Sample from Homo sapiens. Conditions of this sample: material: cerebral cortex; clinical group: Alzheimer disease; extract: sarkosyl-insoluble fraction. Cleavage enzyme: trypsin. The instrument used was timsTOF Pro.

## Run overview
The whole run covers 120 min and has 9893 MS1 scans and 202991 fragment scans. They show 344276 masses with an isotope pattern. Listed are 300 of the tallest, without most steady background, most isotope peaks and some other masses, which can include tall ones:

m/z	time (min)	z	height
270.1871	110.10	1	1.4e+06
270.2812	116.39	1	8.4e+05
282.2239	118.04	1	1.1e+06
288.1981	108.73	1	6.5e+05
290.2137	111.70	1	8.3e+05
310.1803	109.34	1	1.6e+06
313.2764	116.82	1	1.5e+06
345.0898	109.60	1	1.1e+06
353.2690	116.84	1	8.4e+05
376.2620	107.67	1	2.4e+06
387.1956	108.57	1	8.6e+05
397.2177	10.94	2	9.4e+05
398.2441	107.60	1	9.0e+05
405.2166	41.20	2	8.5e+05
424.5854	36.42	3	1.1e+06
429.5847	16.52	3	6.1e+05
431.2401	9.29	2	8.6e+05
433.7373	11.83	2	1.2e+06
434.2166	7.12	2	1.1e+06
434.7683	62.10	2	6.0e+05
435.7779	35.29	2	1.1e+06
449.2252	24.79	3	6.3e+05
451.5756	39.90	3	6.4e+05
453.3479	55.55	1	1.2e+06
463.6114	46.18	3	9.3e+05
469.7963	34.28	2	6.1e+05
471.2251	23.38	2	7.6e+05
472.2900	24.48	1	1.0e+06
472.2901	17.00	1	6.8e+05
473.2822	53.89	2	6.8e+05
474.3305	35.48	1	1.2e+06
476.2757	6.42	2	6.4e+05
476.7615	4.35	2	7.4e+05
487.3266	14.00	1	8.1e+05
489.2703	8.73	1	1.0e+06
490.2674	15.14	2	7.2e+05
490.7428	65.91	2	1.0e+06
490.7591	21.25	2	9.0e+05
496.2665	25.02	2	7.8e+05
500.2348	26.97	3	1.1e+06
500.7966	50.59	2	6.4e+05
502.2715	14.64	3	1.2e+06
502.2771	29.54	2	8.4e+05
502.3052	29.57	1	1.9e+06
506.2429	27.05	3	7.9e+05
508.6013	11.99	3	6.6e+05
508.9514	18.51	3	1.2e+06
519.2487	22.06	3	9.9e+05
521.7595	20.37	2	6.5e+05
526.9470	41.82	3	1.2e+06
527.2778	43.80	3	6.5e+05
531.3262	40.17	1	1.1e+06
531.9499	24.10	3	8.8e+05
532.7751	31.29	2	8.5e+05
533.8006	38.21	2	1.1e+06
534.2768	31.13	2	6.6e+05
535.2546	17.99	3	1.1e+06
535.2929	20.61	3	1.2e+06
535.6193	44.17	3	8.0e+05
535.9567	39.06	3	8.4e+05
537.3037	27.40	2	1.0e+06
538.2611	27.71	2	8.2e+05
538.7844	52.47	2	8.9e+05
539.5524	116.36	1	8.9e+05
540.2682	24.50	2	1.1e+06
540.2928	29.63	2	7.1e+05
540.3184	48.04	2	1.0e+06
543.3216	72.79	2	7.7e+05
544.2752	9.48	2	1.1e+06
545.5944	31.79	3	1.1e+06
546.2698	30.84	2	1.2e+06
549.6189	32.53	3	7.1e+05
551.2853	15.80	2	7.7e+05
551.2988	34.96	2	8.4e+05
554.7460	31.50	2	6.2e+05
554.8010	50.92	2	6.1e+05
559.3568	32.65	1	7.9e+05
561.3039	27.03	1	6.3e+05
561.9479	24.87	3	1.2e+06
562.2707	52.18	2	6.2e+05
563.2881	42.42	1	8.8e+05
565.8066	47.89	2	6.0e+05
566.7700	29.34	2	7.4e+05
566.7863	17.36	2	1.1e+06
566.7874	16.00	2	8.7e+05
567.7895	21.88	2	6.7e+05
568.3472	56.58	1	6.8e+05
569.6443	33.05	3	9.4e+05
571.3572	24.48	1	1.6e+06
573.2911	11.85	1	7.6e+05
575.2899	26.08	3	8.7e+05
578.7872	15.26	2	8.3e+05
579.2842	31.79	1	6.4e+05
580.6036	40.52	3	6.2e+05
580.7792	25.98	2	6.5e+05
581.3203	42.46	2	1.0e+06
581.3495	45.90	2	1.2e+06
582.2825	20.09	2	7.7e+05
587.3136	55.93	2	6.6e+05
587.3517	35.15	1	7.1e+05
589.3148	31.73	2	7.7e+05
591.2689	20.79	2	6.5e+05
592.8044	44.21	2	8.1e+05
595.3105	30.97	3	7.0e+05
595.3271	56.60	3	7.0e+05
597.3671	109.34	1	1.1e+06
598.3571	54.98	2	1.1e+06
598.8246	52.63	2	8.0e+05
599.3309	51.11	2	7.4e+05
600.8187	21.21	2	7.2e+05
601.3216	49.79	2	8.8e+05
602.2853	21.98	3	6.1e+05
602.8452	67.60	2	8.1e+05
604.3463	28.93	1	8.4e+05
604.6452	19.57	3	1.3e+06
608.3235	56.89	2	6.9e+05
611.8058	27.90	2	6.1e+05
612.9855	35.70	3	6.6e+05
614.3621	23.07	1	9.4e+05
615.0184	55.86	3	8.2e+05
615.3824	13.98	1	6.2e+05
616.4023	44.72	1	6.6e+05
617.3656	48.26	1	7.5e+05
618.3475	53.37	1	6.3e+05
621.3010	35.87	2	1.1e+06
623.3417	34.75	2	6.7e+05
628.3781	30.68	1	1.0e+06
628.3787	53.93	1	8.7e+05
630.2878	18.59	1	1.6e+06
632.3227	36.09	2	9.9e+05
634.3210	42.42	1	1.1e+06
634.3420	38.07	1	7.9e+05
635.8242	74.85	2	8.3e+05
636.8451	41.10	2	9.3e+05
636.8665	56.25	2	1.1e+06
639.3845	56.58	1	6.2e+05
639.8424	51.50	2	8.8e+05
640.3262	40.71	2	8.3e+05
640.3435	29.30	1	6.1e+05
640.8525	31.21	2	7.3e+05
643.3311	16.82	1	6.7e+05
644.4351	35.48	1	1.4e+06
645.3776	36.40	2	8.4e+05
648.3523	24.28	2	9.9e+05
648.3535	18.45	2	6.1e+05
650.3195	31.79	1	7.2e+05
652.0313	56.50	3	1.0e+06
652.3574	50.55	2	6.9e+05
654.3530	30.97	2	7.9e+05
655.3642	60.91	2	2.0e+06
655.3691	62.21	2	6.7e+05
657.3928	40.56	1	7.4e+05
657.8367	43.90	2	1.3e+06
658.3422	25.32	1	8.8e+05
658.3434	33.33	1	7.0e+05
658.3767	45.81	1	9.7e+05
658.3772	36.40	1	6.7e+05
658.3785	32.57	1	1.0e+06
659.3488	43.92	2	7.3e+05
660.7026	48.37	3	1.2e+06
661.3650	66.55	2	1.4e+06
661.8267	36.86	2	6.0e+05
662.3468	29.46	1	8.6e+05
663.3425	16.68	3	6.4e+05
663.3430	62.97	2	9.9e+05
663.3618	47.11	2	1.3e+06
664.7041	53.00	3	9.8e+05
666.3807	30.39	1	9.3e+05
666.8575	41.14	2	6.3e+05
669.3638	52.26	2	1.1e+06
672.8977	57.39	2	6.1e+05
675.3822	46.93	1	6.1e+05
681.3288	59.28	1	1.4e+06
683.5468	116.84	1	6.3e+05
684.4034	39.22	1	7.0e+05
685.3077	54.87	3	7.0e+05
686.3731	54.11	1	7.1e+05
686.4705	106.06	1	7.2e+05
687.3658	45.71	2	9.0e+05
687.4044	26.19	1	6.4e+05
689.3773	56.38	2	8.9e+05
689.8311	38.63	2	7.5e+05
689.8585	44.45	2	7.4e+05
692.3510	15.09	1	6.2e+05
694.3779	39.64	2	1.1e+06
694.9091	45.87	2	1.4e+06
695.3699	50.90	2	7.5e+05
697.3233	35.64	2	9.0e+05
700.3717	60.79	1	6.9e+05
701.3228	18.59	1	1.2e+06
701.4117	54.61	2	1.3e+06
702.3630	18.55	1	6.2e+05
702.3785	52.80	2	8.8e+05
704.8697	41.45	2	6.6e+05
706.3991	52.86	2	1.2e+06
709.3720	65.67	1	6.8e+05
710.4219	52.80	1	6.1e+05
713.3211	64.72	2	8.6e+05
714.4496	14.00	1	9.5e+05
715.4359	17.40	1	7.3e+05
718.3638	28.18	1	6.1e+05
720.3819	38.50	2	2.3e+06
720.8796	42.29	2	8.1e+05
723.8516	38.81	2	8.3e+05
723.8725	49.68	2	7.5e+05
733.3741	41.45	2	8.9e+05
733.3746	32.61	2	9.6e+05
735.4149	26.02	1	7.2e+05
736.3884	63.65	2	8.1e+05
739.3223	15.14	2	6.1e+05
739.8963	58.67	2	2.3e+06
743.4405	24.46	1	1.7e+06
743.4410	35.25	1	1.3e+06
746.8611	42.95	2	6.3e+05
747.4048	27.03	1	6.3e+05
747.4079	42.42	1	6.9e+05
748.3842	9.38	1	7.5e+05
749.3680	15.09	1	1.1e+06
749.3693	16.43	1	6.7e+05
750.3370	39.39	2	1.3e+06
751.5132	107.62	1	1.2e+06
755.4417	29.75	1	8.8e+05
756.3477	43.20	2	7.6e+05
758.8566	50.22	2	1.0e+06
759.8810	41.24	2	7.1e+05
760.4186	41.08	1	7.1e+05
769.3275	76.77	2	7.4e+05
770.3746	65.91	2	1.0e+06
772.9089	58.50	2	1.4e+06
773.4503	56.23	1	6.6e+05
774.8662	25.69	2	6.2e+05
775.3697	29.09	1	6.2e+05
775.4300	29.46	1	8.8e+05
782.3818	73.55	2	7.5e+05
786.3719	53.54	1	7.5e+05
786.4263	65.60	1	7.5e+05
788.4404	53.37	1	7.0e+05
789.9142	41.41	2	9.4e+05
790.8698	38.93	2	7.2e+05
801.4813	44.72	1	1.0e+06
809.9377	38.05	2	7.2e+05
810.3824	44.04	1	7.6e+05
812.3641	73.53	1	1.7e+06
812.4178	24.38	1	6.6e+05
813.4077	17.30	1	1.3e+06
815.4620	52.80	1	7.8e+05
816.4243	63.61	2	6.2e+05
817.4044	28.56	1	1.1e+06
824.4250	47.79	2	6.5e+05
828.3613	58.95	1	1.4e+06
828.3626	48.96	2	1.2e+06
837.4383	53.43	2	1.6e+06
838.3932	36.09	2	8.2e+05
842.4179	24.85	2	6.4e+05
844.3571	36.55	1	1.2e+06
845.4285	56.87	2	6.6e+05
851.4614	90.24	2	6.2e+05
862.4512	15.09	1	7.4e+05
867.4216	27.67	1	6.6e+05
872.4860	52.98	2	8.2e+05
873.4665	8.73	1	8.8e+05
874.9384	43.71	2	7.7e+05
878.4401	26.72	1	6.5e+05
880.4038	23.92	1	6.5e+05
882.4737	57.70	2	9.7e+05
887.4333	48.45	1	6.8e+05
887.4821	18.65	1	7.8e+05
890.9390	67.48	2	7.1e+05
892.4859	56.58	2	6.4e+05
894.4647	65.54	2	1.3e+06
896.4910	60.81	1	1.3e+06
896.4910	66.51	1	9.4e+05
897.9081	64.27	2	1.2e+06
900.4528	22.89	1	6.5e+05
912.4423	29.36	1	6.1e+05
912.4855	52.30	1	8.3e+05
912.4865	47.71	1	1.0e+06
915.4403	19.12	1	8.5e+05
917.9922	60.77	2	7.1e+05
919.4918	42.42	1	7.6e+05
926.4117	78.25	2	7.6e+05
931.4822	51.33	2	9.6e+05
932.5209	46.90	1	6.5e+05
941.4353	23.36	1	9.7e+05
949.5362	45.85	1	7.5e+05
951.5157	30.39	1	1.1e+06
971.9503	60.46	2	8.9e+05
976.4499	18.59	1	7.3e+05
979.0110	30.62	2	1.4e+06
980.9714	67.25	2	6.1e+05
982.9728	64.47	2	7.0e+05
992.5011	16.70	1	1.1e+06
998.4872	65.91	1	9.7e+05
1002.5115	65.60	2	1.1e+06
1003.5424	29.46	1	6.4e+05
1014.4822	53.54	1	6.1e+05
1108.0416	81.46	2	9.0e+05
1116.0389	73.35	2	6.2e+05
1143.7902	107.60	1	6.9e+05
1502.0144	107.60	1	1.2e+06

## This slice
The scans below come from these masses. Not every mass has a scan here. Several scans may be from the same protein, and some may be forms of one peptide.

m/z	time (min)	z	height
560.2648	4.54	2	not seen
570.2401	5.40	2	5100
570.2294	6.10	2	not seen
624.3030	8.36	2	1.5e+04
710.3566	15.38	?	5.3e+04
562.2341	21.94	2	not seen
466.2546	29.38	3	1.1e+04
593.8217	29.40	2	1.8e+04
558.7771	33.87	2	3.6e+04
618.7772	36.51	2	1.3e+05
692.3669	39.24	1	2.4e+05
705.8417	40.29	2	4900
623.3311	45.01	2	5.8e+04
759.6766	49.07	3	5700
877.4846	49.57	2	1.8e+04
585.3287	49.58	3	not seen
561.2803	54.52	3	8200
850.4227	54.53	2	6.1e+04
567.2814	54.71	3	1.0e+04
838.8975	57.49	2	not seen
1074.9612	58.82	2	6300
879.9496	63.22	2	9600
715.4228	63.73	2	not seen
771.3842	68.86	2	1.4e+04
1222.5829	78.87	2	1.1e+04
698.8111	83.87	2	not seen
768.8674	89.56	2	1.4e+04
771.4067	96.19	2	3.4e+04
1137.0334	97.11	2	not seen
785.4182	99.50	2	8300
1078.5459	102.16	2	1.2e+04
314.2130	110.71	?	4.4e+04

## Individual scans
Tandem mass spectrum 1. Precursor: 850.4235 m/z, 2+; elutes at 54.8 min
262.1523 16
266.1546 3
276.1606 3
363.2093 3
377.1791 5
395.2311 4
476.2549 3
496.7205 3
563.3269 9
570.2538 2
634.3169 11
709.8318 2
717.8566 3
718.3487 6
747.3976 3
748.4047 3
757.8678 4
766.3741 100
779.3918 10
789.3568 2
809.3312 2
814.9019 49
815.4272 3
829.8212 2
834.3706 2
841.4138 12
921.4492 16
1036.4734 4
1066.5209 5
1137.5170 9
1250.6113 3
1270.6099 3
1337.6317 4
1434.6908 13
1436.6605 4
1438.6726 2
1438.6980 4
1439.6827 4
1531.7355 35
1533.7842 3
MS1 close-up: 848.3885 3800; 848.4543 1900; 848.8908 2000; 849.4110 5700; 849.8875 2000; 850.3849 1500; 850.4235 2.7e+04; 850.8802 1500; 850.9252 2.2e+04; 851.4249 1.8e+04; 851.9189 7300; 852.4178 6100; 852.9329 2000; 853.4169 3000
Assignments:
y2 262.1523
y3 377.1791
y4 476.2549
y6 634.3169
y7 747.3976
y8 921.4492
y9 1036.4734
y10 1137.5170
y11 1250.6113
y12 1337.6317
y13 1434.6908
y13++ 717.8566
y14 1531.7355
y14++ 766.3741
y15++ 814.9019
b3 266.1546
b4 363.2093
b6 563.3269
b8 779.3918
b10 1066.5209
b14 1438.6980
y14-NH3++ 757.8678
precursor-H2O++ 841.4138
internal-PPSL 395.2311
Peptide candidates:
- APPPSLTDC[Propionamide]IGTVDSR (0.99)

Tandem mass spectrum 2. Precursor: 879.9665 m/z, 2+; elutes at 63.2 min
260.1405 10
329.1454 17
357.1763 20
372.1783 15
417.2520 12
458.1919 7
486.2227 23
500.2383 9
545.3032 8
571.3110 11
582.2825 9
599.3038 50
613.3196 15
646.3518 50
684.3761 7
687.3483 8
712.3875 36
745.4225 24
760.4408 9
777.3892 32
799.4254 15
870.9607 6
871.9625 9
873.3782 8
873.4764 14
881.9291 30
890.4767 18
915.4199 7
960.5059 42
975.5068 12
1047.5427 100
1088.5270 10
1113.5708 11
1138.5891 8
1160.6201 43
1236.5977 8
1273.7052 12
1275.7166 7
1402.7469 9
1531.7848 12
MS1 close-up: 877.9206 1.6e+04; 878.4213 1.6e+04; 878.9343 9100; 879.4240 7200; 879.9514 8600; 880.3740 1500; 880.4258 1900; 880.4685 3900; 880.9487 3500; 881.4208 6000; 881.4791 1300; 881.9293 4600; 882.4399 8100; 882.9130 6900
Assignments:
y3 417.2520
y4 545.3032
y5 646.3518
y6 745.4225
y7 873.4764
y8 960.5059
y9 1047.5427
y10 1160.6201
y11 1273.7052
y12 1402.7469
y13 1531.7848
b3 357.1763
b4 486.2227
b5 599.3038
b6 712.3875
b7 799.4254
b10 1113.5708
b5-NH3 582.2825
a5 571.3110
precursor-H2O++ 870.9607
internal-EEL 372.1783
internal-QEEL 500.2383
Peptide candidates:
- VQEELLSSQVTQELR (0.99)

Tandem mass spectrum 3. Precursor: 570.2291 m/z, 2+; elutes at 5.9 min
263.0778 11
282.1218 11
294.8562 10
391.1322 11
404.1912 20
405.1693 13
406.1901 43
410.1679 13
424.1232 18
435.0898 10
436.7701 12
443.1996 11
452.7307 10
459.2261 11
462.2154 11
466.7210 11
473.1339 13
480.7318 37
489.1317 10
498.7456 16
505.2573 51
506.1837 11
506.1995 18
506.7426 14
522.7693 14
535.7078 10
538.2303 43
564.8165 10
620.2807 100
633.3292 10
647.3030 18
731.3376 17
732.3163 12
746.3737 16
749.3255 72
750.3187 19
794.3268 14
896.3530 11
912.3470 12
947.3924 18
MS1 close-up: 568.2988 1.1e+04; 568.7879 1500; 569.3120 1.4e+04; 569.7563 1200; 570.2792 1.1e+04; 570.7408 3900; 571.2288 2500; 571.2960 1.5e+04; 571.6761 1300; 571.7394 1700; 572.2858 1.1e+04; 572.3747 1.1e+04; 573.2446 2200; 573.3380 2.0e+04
Assignments:
y3 406.1901
y4 505.2573
y5 620.2807
y6 749.3255
y7 896.3530
y8++ 506.1995
b4 391.1322
y8-CH4SO 947.3924
precursor-CH4SO++ 538.2303
Peptide candidates:
- GADM[Oxidation]EDVC[Propionamide]GR (0.99)

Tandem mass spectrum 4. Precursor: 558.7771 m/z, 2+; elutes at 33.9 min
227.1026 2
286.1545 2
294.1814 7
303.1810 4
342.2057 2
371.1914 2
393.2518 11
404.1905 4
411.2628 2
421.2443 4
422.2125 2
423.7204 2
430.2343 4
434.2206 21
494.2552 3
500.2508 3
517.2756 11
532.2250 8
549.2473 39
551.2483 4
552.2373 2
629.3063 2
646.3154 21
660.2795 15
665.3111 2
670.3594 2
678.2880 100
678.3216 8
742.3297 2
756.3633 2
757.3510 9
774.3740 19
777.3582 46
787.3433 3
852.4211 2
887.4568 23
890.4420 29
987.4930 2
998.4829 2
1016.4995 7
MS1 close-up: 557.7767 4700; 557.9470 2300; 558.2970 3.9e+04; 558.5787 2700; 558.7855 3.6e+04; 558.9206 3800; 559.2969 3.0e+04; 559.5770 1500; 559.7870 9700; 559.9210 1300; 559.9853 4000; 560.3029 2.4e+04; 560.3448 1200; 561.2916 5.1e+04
Assignments:
y2 303.1810
y3 434.2206
y4 549.2473
y5 678.2880
y6 777.3582
y7 890.4420
y8 987.4930
y8++ 494.2552
b2 227.1026
y2-NH3 286.1545
y4-NH3 532.2250
y5-H2O 660.2795
b4-H2O 421.2443
b6-H2O 665.3111
internal-LVE 342.2057
Peptide candidates:
- EPLVEDMQR (0.99)

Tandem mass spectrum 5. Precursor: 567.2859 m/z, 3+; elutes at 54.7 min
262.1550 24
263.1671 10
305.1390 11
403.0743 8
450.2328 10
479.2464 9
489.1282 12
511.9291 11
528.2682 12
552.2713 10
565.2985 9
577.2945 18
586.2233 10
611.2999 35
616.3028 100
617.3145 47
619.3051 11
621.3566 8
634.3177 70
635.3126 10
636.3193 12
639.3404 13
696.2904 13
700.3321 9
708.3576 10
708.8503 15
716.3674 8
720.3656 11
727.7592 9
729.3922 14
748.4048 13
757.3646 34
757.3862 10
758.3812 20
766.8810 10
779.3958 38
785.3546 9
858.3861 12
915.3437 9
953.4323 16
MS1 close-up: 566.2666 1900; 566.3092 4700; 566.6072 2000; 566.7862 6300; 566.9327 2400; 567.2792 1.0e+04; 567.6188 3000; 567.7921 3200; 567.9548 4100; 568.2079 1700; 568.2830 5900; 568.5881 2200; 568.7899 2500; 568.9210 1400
Same neutral mass as scan 1, at another charge and at about the same time. Shared peaks include scan 1's b8, y2 and y6.
Assignments:
y2 262.1550
y5 577.2945
y6 634.3177
b5 450.2328
b8 779.3958
b9 953.4323
y6-H2O 616.3028
y7-H2O 729.3922
y13-H2O++ 708.8503
y14-H2O++ 757.3646
Peptide candidates:
- APPPSLTDC[Propionamide]IGTVDSR (0.90)

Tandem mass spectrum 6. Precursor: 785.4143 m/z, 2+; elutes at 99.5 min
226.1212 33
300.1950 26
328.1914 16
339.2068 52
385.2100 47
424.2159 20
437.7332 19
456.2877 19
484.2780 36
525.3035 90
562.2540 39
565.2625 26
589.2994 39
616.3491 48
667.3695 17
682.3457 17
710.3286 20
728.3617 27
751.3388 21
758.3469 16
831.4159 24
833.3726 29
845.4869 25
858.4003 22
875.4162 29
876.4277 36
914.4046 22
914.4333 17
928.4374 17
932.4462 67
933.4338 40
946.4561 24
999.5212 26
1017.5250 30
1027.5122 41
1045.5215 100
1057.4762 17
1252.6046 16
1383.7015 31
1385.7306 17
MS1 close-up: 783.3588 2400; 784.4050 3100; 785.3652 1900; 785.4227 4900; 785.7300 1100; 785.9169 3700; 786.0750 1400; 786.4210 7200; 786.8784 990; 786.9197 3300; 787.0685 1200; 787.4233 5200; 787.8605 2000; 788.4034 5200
Assignments:
y3 300.1950
y5 525.3035
b4 385.2100
b5 484.2780
b8 875.4162
b9 932.4462
b10 1045.5215
b13 1383.7015
b7-H2O 710.3286
b9-H2O 914.4333
b10-H2O 1027.5122
a10 1017.5250
internal-PQ 226.1212
Peptide candidates:
- DGVLVDEFGLPQIPA (0.99)

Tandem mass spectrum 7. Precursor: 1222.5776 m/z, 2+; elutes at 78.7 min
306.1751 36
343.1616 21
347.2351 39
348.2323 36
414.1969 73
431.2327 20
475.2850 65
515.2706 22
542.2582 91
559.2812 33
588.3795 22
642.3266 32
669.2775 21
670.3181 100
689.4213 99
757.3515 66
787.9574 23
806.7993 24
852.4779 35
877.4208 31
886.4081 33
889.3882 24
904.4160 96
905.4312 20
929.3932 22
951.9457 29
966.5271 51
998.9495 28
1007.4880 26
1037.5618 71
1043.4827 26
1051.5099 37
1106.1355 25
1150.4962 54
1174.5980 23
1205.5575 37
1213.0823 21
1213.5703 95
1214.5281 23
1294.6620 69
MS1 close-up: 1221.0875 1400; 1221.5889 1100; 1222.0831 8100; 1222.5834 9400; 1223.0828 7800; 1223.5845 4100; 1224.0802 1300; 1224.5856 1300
Assignments:
y3 347.2351
y4 475.2850
y5 588.3795
y6 689.4213
y7 852.4779
y8 966.5271
y9 1037.5618
y11 1294.6620
y16++ 951.9457
y18++ 1051.5099
b3 343.1616
b4 414.1969
b5 542.2582
b6 670.3181
b7 757.3515
b8 904.4160
b10 1150.4962
b8-H2O 886.4081
precursor-H2O++ 1213.5703
Peptide candidates:
- DNLAQQSFN[Deamidated]MEQANYTIQSLK (0.70)
- DNLAQQSFNMEQANYTIQSLK via the M+1 peak (0.20)

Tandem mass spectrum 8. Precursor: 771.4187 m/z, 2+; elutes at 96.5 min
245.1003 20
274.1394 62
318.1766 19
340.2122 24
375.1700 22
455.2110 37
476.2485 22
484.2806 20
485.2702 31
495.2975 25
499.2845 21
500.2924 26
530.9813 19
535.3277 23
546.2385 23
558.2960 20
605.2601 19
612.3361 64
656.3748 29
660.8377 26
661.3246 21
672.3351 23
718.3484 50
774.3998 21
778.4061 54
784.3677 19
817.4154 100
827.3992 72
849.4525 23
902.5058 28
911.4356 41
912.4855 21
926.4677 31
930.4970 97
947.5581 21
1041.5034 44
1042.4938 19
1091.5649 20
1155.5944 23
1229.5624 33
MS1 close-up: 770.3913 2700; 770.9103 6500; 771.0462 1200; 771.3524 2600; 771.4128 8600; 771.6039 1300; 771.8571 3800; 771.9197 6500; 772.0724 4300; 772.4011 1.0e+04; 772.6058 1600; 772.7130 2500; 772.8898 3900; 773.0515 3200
Assignments:
y3 274.1394
y6 612.3361
b5 484.2806
b8 817.4154
b9 930.4970
b11 1155.5944
b9-H2O 912.4855
a9 902.5058
Peptide candidates:
- GVLVDEFGLPQIPAS (0.85)

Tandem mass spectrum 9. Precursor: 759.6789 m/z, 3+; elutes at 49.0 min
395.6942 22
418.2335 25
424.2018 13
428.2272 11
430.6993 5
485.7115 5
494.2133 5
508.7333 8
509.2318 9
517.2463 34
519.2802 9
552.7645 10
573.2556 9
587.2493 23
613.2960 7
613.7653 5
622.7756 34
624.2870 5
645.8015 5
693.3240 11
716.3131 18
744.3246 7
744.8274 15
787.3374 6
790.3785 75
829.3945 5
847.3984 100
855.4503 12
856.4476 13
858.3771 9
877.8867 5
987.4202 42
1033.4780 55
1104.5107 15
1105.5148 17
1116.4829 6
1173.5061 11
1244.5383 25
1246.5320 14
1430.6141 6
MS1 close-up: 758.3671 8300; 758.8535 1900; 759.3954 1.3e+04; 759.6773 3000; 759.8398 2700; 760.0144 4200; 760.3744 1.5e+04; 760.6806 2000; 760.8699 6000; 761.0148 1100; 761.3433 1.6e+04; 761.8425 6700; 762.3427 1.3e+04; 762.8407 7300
Assignments:
y4 418.2335
y5 519.2802
y6 693.3240
y7 790.3785
y7++ 395.6942
y8 847.3984
y8++ 424.2018
y9 1033.4780
y9++ 517.2463
y10 1104.5107
y10++ 552.7645
y11++ 645.8015
b7 613.2960
b8 787.3374
b9 858.3771
b10 987.4202
b10++ 494.2133
b11 1173.5061
b11++ 587.2493
b12 1244.5383
b12++ 622.7756
b13 1430.6141
b14++ 744.3246
y8-H2O 829.3945
y9-NH3++ 508.7333
b12-H2O++ 613.7653
y9-NH3++ isotope 509.2318
y10 isotope 1105.5148
Peptide candidates:
- KGGPGSEC[Propionamide]AEWAWGPC[Propionamide]TPSSK (0.99)

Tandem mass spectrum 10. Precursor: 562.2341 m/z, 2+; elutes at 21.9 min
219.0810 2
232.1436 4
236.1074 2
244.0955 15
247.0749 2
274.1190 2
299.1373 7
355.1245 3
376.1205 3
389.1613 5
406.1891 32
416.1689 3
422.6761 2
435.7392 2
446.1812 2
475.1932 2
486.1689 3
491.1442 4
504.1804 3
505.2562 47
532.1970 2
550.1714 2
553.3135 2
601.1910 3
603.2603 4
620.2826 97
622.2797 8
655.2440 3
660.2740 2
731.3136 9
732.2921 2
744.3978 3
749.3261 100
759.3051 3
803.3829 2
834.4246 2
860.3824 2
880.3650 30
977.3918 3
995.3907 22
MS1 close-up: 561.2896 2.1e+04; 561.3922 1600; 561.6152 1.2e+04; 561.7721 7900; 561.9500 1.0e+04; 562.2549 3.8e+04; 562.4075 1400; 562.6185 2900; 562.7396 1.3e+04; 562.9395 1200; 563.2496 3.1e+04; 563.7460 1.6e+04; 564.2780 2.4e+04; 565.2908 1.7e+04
Relative to scan 3, the neutral mass is about 15.99 Da lighter. The peaks in common include scan 3's y3, y4, y5 and y6. Moved by the same mass: scan 3's y7 to 880.3650.
Assignments:
y2 232.1436
y3 406.1891
y4 505.2562
y5 620.2826
y6 749.3261
y7 880.3650
y8 995.3907
b3 244.0955
b5 504.1804
y3-NH3 389.1613
y5-NH3 603.2603
y6-H2O 731.3136
y6-NH3 732.2921
y8-H2O 977.3918
b5-H2O 486.1689
b6-H2O 601.1910
internal-DM-CO 219.0810
internal-DM 247.0749
internal-DME 376.1205
internal-DMED 491.1442
Peptide candidates:
- GADMEDVC[Propionamide]GR (0.99)

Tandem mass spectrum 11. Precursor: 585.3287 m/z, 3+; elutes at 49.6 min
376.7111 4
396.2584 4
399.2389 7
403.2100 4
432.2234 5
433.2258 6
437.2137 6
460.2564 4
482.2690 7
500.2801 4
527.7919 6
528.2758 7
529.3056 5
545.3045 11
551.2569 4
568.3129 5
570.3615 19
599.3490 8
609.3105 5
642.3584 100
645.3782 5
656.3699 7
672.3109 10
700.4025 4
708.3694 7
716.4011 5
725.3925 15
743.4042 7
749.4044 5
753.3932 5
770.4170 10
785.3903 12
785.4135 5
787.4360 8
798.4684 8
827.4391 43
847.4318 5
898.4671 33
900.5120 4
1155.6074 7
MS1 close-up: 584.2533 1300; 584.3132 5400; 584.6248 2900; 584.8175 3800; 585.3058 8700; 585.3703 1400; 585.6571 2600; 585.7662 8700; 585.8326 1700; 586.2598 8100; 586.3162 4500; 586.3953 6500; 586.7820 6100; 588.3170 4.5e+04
Assignments:
y3 432.2234
y4 545.3045
y5 642.3584
y6 770.4170
y7 827.4391
y8 898.4671
y11 1155.6074
y15++ 749.4044
b4 399.2389
b5 500.2801
b6 599.3490
b7 656.3699
b8 743.4042
y4-NH3 528.2758
y6-NH3 753.3932
y6-H2O++ 376.7111
b5-H2O 482.2690
b8-H2O 725.3925
Peptide candidates:
- VR[Deamidated]AATVGSLAGQPLQER (0.85)

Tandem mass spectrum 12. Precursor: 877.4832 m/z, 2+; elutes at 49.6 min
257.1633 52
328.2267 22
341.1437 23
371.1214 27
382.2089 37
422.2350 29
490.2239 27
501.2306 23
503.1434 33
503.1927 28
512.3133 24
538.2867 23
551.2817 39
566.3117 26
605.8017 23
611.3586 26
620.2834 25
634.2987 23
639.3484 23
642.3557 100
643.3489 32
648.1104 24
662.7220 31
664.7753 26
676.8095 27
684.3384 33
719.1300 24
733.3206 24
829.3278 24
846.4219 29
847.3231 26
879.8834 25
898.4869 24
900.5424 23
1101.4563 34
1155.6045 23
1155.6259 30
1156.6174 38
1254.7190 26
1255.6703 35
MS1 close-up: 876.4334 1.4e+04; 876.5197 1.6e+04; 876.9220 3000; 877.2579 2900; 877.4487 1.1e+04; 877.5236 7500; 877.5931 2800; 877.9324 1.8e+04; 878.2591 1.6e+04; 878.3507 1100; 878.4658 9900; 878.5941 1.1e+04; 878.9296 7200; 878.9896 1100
Assignments:
y5 642.3557
y8 898.4869
y11 1155.6045
b2 257.1633
b4-NH3 382.2089
b7-NH3 639.3484
Peptide candidates:
- VR[Deamidated]AATVGSLAGQPLQER (0.20)
- VRAATVGSLAGQPLQER via the M+1 peak (0.05)

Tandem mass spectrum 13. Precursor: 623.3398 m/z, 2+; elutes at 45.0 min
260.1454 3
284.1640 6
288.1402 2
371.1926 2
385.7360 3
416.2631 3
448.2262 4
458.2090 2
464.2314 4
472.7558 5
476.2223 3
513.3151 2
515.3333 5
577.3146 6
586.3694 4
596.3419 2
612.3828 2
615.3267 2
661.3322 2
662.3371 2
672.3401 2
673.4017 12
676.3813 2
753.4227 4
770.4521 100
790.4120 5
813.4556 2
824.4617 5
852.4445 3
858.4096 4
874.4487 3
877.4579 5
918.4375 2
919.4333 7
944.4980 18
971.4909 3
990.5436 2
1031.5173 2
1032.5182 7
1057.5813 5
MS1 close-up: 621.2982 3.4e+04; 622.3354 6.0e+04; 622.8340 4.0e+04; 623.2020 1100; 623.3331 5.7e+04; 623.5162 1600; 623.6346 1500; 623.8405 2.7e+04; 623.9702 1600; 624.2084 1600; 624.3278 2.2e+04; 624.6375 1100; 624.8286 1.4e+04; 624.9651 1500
Assignments:
y3 416.2631
y4 515.3333
y5 586.3694
y6 673.4017
y7 770.4521
y7++ 385.7360
y8 944.4980
y8++ 472.7558
y9 1057.5813
b4 476.2223
y7-NH3 753.4227
y8-NH3++ 464.2314
b3-H2O 284.1640
b4-H2O 458.2090
a4 448.2262
internal-LC[Propionamide]-CO 260.1454
internal-LC[Propionamide] 288.1402
internal-PSAVLQ 596.3419
Peptide candidates:
- STLC[Propionamide]PSAVLQR (0.99)

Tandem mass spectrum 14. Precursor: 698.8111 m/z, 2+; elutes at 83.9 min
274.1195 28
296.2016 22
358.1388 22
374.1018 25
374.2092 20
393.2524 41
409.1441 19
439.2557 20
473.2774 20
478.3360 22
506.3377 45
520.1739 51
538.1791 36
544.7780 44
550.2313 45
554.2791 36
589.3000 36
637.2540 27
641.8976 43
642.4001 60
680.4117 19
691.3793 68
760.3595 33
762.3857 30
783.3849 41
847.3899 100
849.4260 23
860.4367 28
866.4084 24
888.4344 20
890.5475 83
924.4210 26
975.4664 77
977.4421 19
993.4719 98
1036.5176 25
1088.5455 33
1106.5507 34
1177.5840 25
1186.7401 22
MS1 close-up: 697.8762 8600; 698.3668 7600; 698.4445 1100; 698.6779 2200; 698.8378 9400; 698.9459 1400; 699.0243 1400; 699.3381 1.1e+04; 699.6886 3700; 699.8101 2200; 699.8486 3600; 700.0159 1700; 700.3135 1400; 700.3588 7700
Assignments:
y3 409.1441
y4 538.1791
y5 637.2540
y7 847.3899
b2 274.1195
b4 550.2313
b6 760.3595
y4-H2O 520.1739
internal-EPLV 439.2557
Peptide candidates:
- SWFEPLVEDM[Oxidation]Q (0.99)

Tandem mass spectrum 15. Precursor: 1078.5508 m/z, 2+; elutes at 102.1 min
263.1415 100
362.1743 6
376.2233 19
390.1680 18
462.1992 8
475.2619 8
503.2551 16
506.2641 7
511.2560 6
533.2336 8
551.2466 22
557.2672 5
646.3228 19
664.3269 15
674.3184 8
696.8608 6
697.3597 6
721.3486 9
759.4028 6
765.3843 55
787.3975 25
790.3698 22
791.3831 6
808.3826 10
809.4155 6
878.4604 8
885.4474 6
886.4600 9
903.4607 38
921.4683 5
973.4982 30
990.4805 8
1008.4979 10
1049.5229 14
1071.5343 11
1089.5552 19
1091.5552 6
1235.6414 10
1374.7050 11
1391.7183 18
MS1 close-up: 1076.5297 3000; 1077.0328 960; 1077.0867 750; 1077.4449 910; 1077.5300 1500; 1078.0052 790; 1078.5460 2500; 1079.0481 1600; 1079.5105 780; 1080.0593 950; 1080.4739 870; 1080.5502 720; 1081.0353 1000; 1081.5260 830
Assignments:
y2 263.1415
y3 376.2233
y6 765.3843
y7 878.4604
y9 1049.5229
y11 1235.6414
b6 551.2466
b7 664.3269
b8 721.3486
b9 808.3826
b10 921.4683
b11 1008.4979
b15 1391.7183
b5-H2O 462.1992
b6-H2O 533.2336
b7-H2O 646.3228
b9-H2O 790.3698
b10-H2O 903.4607
b11-H2O 990.4805
b12-H2O 1089.5552
b15-NH3 1374.7050
internal-PEY 390.1680
Peptide candidates:
- SAASYALGSISVGNLPEYLPF (0.99)

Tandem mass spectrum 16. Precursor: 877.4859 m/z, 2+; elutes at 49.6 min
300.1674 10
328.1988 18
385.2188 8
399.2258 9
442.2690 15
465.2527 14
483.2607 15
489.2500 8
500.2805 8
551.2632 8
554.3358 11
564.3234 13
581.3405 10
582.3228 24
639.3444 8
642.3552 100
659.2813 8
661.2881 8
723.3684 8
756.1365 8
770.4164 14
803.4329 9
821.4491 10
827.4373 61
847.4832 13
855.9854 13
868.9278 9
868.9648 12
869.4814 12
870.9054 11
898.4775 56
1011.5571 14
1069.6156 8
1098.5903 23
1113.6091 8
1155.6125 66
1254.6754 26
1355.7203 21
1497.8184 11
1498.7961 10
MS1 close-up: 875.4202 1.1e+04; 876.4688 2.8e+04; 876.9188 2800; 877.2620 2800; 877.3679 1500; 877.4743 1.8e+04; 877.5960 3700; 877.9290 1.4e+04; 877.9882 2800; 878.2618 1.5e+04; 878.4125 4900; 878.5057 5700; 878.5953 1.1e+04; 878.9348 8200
The same neutral mass as scan 11, in a different charge state and at about the same time. Shared peaks include scan 11's b5, y5, y6, y7, y8 and y11.
Assignments:
y5 642.3552
y6 770.4164
y7 827.4373
y8 898.4775
y9 1011.5571
y10 1098.5903
y11 1155.6125
y12 1254.6754
y13 1355.7203
y15 1497.8184
b3 328.1988
b5 500.2805
b5-NH3 483.2607
b6-H2O 581.3405
b6-NH3 582.3228
b7-NH3 639.3444
precursor-NH3++ 868.9648
internal-R[Deamidated]AA 300.1674
Peptide candidates:
- VR[Deamidated]AATVGSLAGQPLQER (0.90)

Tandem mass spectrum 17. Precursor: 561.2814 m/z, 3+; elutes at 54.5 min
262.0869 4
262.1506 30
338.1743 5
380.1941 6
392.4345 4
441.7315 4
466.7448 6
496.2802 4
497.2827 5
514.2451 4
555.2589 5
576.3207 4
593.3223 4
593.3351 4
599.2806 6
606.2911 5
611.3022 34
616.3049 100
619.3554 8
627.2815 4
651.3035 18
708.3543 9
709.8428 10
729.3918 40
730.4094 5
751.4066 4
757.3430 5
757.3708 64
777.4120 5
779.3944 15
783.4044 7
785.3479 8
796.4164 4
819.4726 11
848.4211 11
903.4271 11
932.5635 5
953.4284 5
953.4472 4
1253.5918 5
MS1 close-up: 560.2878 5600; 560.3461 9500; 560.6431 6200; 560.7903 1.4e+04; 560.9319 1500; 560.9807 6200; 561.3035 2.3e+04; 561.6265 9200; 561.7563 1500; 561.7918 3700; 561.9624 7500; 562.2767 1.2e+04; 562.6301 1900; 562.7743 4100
Assignments:
y2 262.1506
y6 616.3049
y7 729.3918
y8 903.4271
y14++ 757.3708
b8 779.3944
b9 953.4472
y6-NH3 599.2806
y12-H2O++ 651.3035
internal-PPSLT 496.2802
internal-PPSLTD 611.3022
Peptide candidates:
- APPPSLTDC[Propionamide]IGT[Dehydrated]VDSR (0.20)
- APPPSLTDC[Propionamide]IGTVD[Dehydrated]SR (0.15)

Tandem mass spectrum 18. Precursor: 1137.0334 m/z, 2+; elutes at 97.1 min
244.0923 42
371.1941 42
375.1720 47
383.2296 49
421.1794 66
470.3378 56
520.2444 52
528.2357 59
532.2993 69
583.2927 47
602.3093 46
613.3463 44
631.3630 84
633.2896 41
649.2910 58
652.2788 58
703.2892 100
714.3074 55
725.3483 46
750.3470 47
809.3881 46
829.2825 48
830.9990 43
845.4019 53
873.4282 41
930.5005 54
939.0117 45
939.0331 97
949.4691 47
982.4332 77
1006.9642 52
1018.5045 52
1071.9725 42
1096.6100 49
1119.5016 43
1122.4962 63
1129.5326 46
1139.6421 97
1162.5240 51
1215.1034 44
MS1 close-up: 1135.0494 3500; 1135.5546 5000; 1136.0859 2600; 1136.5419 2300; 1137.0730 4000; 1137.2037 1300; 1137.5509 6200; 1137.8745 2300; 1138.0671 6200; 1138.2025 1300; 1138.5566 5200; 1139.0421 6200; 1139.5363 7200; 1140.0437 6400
Assignments:
y8 982.4332
b3 421.1794
b4 520.2444
b5 649.2910
b7-H2O 845.4019
Peptide candidates:
- EYQVETIVDTLC[Propionamide]TNMLSDK (0.60)

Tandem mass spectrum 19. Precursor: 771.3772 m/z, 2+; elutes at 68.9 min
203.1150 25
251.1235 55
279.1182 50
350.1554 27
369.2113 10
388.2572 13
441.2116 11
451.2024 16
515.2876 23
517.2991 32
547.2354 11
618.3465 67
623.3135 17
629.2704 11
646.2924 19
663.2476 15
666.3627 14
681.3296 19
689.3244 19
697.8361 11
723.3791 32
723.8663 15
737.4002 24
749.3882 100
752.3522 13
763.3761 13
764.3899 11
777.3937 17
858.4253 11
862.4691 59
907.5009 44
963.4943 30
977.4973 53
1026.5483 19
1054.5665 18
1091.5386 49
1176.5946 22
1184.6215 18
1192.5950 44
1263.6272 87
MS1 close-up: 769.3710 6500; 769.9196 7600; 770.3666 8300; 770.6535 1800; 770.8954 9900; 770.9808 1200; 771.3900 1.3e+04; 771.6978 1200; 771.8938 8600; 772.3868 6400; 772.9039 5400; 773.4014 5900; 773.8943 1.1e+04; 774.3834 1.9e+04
Assignments:
y3 388.2572
y4 517.2991
y5 618.3465
y6 749.3882
y7 862.4691
y8 977.4973
y9 1091.5386
y10 1192.5950
y11 1263.6272
y12++ 697.8361
b2 279.1182
b3 350.1554
b4 451.2024
y11-H2O++ 623.3135
y12-NH3++ 689.3244
b5-H2O 547.2354
b6-NH3 663.2476
a2 251.1235
Peptide candidates:
- FMATNDLMTELQK (0.99)
Further peaks fit a co-eluting peptide: ANATEFGLASGVFTR, 2+, precursor 770.90. Ions: y6 666.3627, y7 737.4002, y9 907.5009, y10 1054.5665

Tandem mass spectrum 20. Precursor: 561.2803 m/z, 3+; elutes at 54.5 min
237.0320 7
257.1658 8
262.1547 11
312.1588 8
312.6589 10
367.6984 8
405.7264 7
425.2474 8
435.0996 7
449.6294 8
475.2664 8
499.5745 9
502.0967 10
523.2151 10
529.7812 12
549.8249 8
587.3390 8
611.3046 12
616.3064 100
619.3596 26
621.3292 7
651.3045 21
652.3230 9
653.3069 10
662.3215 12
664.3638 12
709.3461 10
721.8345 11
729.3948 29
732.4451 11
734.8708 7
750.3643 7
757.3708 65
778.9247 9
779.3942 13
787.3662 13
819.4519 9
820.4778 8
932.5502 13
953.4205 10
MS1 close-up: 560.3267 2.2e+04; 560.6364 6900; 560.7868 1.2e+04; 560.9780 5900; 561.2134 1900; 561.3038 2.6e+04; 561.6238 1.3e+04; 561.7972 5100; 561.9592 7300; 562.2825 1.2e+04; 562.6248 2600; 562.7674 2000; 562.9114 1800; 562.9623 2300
Assignments:
y2 262.1547
y6 616.3064
y7 729.3948
y14++ 757.3708
b7 664.3638
b8 779.3942
y12-H2O++ 651.3045
internal-PPSLTD 611.3046
Peptide candidates:
- APPPSLTDC[Propionamide]IGT[Dehydrated]VDSR (0.20)
- APPPSLTDC[Propionamide]IGTVD[Dehydrated]SR (0.15)

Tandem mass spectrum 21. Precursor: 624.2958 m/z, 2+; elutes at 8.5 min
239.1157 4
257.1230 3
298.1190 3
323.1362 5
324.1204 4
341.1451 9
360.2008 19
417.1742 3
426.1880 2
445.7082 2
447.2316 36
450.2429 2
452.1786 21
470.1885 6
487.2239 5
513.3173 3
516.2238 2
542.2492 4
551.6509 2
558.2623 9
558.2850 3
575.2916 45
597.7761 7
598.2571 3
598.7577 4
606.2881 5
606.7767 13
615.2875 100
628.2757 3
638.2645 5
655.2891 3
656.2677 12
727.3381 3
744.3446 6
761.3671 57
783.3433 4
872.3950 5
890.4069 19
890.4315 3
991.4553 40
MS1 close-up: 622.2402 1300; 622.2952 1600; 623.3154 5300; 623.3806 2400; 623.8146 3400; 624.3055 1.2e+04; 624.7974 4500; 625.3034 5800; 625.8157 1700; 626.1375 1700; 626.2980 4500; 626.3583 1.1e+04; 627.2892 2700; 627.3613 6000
Assignments:
y3 360.2008
y4 447.2316
y5 575.2916
y6 761.3671
y7 890.4069
y7++ 445.7082
y8 991.4553
b2 257.1230
b4 487.2239
y5-NH3 558.2623
y6-NH3 744.3446
y7-H2O 872.3950
b2-H2O 239.1157
b3-NH3 341.1451
b4-NH3 470.1885
b5-H2O 655.2891
b5-NH3 656.2677
b6-H2O 783.3433
precursor-H2O++ 615.2875
internal-TEW 417.1742
Peptide candidates:
- QQTEWQSGQR (0.99)

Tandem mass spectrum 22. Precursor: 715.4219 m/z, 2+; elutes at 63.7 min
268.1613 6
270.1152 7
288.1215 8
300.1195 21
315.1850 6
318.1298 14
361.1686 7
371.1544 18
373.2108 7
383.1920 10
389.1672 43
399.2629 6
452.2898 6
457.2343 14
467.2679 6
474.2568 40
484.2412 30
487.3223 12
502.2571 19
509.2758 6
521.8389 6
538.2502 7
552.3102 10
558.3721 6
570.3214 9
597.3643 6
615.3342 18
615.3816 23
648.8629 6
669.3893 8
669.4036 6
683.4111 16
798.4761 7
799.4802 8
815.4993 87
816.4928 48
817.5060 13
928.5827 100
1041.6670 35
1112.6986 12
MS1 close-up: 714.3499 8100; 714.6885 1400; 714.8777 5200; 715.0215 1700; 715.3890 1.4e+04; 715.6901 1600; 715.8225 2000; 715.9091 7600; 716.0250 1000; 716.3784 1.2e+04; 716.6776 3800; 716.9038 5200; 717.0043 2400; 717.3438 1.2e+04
Assignments:
y4 487.3223
y5 615.3816
y7 815.4993
y8 928.5827
y9 1041.6670
y10 1112.6986
b3 318.1298
b4 389.1672
b6 615.3342
y7-NH3 798.4761
b3-H2O 300.1195
b4-H2O 371.1544
b5-H2O 484.2412
internal-SEA 288.1215
Peptide candidates:
- TSEALLVTQQLVK (0.99)

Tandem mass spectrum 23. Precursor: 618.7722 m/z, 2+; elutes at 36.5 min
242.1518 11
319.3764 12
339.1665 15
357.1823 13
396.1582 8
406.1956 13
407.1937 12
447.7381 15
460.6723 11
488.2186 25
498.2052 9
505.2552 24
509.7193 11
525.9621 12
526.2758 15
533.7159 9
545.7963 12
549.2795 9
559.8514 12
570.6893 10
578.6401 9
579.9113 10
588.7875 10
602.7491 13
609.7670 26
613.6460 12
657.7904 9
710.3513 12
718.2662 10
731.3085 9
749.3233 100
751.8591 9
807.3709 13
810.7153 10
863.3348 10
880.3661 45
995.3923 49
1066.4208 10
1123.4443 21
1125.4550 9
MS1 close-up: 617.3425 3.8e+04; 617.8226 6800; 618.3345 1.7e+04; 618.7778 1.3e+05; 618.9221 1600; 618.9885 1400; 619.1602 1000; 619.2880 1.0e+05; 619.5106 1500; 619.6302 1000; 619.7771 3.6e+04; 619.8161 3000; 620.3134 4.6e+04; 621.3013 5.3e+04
Compared with scan 10, this peptide measures about 113.08 Da heavier. The peaks in common include scan 10's y4, y6, y7 and y8.
Assignments:
y4 505.2552
y6 749.3233
y7 880.3661
y8 995.3923
y8++ 498.2052
y9 1066.4208
y9++ 533.7159
y10 1123.4443
b3 242.1518
b4 357.1823
b5 488.2186
y6-H2O 731.3085
y7-NH3 863.3348
b4-H2O 339.1665
precursor-H2O++ 609.7670
Peptide candidates:
- LGADMEDVC[Propionamide]GR (0.99)

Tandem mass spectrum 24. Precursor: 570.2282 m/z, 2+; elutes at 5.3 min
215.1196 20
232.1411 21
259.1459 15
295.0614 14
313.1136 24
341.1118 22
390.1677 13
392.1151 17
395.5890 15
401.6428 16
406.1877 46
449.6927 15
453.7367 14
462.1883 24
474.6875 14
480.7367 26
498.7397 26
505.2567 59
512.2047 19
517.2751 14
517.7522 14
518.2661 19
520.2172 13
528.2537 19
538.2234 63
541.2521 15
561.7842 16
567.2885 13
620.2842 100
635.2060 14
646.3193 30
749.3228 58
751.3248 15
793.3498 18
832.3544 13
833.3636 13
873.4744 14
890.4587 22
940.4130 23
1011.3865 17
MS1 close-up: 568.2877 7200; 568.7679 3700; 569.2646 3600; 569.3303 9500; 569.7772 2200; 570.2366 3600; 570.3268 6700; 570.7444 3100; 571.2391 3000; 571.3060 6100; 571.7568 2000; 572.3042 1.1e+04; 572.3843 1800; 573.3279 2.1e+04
The same precursor as scan 3. Recurring here: that scan's y3, y4, y5 and y6.
Assignments:
y2 232.1411
y3 406.1877
y4 505.2567
y5 620.2842
y6 749.3228
y8 1011.3865
b6 635.2060
internal-DM[Oxidation]E 392.1151
Peptide candidates:
- GADM[Oxidation]EDVC[Propionamide]GR (0.99)

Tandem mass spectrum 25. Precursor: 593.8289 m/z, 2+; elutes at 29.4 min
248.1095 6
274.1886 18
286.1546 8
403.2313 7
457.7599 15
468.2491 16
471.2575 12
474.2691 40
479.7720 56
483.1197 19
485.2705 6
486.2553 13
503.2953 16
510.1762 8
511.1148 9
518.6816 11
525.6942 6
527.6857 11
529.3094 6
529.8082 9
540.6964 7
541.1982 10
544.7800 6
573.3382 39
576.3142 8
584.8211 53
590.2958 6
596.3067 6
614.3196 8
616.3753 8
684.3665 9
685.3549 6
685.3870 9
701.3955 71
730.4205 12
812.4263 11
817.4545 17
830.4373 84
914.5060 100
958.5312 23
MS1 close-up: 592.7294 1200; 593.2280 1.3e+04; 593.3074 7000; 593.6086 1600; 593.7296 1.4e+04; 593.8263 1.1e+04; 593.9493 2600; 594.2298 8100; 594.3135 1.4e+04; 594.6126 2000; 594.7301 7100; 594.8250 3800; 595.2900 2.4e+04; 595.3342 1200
Assignments:
y2 274.1886
y3 403.2313
y4 474.2691
y5 573.3382
y6 701.3955
y7 830.4373
y8 958.5312
y8++ 479.7720
y9++ 529.3094
b4 486.2553
b5 614.3196
y6-NH3 684.3665
y7-H2O 812.4263
y8-NH3++ 471.2575
b4-H2O 468.2491
b5-H2O 596.3067
precursor-H2O++ 584.8211
internal-VKEQ 485.2705
Peptide candidates:
- EVKEQVAEVR (0.99)

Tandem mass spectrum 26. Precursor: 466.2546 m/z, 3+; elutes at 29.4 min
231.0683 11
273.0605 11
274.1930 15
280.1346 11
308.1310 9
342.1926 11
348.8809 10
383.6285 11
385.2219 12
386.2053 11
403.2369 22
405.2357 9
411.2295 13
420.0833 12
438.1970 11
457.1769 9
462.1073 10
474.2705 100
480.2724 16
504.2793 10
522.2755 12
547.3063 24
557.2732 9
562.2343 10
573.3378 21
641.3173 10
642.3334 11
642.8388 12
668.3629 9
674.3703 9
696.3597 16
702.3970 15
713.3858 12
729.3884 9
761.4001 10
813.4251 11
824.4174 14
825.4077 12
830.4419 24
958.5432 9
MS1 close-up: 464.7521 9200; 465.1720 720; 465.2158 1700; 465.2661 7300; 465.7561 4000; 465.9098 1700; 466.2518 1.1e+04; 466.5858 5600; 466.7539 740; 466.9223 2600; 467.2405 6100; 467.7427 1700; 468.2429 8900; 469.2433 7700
Relative to scan 25, this peptide measures about 210.10 Da heavier. Shared peaks include that scan's y2, y3, y4, y5, y7 and y8. Shifted by that mass: scan 25's b4 to 696.3597 (b6 here), b5 to 824.4174 (b7 here).
Assignments:
y2 274.1930
y3 403.2369
y4 474.2705
y5 573.3378
y7 830.4419
y8 958.5432
y11++ 642.3334
b6 696.3597
b7 824.4174
y3-H2O 385.2219
y3-NH3 386.2053
y6-H2O++ 342.1926
y7-NH3 813.4251
a6 668.3629
y11++ isotope 642.8388
Peptide candidates:
- LD[Dehydrated]EVKEQVAEVR (0.50)
- LDE[Dehydrated]VKEQVAEVR (0.35)

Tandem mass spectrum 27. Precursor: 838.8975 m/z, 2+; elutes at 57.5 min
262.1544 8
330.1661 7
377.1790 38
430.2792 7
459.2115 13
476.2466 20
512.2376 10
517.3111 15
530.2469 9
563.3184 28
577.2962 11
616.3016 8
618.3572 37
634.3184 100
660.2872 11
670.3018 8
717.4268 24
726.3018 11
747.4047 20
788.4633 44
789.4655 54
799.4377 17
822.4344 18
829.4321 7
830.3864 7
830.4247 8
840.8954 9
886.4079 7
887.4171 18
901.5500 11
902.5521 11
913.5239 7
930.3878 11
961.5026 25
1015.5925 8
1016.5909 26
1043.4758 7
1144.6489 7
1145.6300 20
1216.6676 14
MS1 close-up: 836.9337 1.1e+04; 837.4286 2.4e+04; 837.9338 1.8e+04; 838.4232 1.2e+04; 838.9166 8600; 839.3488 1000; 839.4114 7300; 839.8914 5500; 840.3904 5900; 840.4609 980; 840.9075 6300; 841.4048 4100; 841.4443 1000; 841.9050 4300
Assignments:
y2 262.1544
y3 377.1790
y4 476.2466
y5 577.2962
y6 634.3184
y7 747.4047
b6 563.3184
b9 930.3878
b10 1043.4758
y4-NH3 459.2115
y6-H2O 616.3016
precursor-NH3++ 830.3864
internal-LTD 330.1661
Peptide candidates:
- APPPSLTDC[Trioxidation]IGTVDSR (0.35)

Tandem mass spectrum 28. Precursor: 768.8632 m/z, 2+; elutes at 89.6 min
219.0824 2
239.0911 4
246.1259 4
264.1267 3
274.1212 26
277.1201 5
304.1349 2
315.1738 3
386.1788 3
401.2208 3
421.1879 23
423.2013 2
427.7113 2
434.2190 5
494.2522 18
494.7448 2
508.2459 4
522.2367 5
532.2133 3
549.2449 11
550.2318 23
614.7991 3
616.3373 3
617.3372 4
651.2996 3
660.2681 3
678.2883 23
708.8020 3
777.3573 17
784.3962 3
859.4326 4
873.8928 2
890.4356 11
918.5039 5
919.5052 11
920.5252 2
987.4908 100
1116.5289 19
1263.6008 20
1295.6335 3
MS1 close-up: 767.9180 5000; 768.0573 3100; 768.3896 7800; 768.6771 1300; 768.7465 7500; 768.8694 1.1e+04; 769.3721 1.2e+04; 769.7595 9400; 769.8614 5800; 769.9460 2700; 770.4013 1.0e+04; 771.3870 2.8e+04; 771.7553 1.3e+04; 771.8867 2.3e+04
Against scan 4, the neutral mass is about 420.17 Da heavier. Recurring here: that scan's y3, y4, y5, y6, y7, y8 and y8++.
Assignments:
y3 434.2190
y4 549.2449
y5 678.2883
y6 777.3573
y7 890.4356
y8 987.4908
y8++ 494.2522
y9 1116.5289
y10 1263.6008
b2 274.1212
b3 421.1879
b4 550.2318
b7 859.4326
y5-H2O 660.2681
b4-H2O 532.2133
a2 246.1259
a4 522.2367
internal-FE 277.1201
Peptide candidates:
- SWFEPLVEDMQR (0.99)

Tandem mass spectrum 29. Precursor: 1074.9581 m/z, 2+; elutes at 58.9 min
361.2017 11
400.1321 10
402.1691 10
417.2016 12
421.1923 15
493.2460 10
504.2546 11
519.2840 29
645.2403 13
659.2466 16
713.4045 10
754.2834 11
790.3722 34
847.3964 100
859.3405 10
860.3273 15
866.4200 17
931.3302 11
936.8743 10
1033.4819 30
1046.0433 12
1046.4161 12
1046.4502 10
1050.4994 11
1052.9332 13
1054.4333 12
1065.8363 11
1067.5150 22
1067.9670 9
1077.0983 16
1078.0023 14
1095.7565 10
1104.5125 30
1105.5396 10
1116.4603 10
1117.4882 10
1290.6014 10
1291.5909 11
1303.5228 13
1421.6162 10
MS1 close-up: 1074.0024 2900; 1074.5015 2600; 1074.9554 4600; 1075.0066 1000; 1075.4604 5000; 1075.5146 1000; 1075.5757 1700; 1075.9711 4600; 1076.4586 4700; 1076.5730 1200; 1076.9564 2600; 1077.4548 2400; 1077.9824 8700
Relative to scan 9, this peptide measures about 128.11 Da lighter. The peaks in common include scan 9's y5, y7, y8, y9 and y10.
Assignments:
y5 519.2840
y7 790.3722
y8 847.3964
y9 1033.4819
y10 1104.5125
y11 1290.6014
y19++ 1046.4502
b7 659.2466
b9 859.3405
b11 1116.4603
Peptide candidates:
- GGPGSEC[Propionamide]AEWAWGPC[Propionamide]TPSSK (0.90)

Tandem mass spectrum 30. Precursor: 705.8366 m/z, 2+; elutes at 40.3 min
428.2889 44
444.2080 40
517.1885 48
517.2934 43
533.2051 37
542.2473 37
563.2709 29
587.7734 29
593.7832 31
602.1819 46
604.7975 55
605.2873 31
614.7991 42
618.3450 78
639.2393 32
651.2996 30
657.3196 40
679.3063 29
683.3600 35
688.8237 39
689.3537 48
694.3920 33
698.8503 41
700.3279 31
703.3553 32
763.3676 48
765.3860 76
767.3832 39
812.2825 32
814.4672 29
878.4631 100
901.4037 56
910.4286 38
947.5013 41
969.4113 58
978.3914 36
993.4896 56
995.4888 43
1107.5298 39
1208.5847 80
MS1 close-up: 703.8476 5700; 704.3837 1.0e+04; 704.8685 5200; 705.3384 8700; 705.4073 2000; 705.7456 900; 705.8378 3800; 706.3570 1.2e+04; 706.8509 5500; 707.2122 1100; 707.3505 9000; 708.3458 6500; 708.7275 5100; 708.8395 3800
Assignments:
y4 517.2934
y5 618.3450
y6 765.3860
y7 878.4631
y8 993.4896
y9 1107.5298
y10 1208.5847
y10++ 604.7975
b5 533.2051
y7-CH4SO 814.4672
internal-TNDL 444.2080
Peptide candidates:
- MATNDLM[Oxidation]TELQK (0.99)

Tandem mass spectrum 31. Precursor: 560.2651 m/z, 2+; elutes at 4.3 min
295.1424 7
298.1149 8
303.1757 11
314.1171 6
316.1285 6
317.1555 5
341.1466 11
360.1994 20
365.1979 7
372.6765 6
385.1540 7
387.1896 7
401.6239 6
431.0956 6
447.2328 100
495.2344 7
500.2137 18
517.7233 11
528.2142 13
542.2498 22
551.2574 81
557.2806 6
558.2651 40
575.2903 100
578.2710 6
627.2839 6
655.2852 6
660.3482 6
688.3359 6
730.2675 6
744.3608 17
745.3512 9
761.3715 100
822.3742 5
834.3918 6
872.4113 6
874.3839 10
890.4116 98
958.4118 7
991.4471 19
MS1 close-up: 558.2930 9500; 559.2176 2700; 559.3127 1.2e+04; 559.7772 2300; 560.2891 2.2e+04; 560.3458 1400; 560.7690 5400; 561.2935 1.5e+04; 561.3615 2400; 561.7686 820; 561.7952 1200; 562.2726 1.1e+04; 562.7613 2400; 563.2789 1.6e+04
Relative to scan 21, this peptide measures about 128.06 Da lighter. Recurring here: scan 21's y3, y4, y5, y6, y7 and y8.
Assignments:
y2 303.1757
y3 360.1994
y4 447.2328
y5 575.2903
y6 761.3715
y7 890.4116
y8 991.4471
y5-H2O 557.2806
y5-NH3 558.2651
y6-NH3++ 372.6765
y7-H2O 872.4113
b3-H2O 341.1466
b4-NH3 528.2142
b5-H2O 655.2852
precursor-H2O++ 551.2574
internal-EW 316.1285
Peptide candidates:
- QTEWQSGQR (0.99)

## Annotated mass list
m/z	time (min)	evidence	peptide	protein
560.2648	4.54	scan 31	QTEWQSGQR	APOE
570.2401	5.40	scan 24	GADM[Oxidation]EDVC[Propionamide]GR	APOE
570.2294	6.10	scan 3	GADM[Oxidation]EDVC[Propionamide]GR	APOE
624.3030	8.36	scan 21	QQTEWQSGQR	APOE
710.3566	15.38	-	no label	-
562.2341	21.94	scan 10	GADMEDVC[Propionamide]GR	APOE
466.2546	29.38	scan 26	LD[Dehydrated]EVKEQVAEVR (site uncertain)	APOE
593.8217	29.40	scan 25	EVKEQVAEVR	APOE
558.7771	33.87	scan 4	EPLVEDMQR	APOE
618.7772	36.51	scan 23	LGADMEDVC[Propionamide]GR	APOE
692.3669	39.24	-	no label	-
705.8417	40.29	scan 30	MATNDLM[Oxidation]TELQK	CAND1
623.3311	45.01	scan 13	STLC[Propionamide]PSAVLQR	CAND1
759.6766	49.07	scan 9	KGGPGSEC[Propionamide]AEWAWGPC[Propionamide]TPSSK	MDK
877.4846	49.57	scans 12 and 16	VR[Deamidated]AATVGSLAGQPLQER	APOE
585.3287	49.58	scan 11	VR[Deamidated]AATVGSLAGQPLQER	APOE
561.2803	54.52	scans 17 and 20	APPPSLTDC[Propionamide]IGT[Dehydrated]VDSR (only a guess)	CHMP5, if the peptide is right
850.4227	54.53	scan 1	APPPSLTDC[Propionamide]IGTVDSR	CHMP5
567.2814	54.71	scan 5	APPPSLTDC[Propionamide]IGTVDSR	CHMP5
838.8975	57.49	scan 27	APPPSLTDC[Trioxidation]IGTVDSR (only a guess)	CHMP5, if the peptide is right
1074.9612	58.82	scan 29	GGPGSEC[Propionamide]AEWAWGPC[Propionamide]TPSSK	MDK
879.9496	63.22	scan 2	VQEELLSSQVTQELR	APOE
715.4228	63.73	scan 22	TSEALLVTQQLVK	CAND1
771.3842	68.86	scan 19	FMATNDLMTELQK	CAND1
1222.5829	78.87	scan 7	DNLAQQSFN[Deamidated]MEQANYTIQSLK (uncertain)	CHMP5
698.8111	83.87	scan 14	SWFEPLVEDM[Oxidation]Q	APOE
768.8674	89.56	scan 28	SWFEPLVEDMQR	APOE
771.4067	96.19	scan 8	GVLVDEFGLPQIPAS	CHMP5
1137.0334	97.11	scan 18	EYQVETIVDTLC[Propionamide]TNMLSDK (uncertain)	CAND1, if the peptide is right
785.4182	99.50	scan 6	DGVLVDEFGLPQIPA	CHMP5
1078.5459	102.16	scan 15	SAASYALGSISVGNLPEYLPF	CAND1
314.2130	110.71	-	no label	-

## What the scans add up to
- Scans 1, 5, 6, 7 and 8: 4 peptides of Charged multivesicular body protein 5 (CHMP5, Q9NZZ3). These scans cover residues 12-27, 80-100 and 204-219 of its 219 residues. Scans 17, 20 and 27 may belong here too.
- Scans 2, 3, 4, 10, 11, 14, 16, 21, 23, 24, 25, 26, 28 and 31: 11 peptides of Apolipoprotein E (APOE, P02649). These scans cover residues 34-43, 65-79, 122-132, 208-224, 247-258 and 281-292 of its 317 residues. Scan 12 may belong here too.
- Scans 9 and 29: 2 peptides of Midkine (MDK, P21741). These scans cover residues 30-50 of its 143 residues.
- Scans 13, 15, 19, 22 and 30: 5 peptides of Cullin-associated NEDD8-dissociated protein 1 (CAND1, Q86VP6). These scans cover residues 24-36, 536-548, 874-894 and 1131-1141 of its 1230 residues. Scan 18 may belong here too.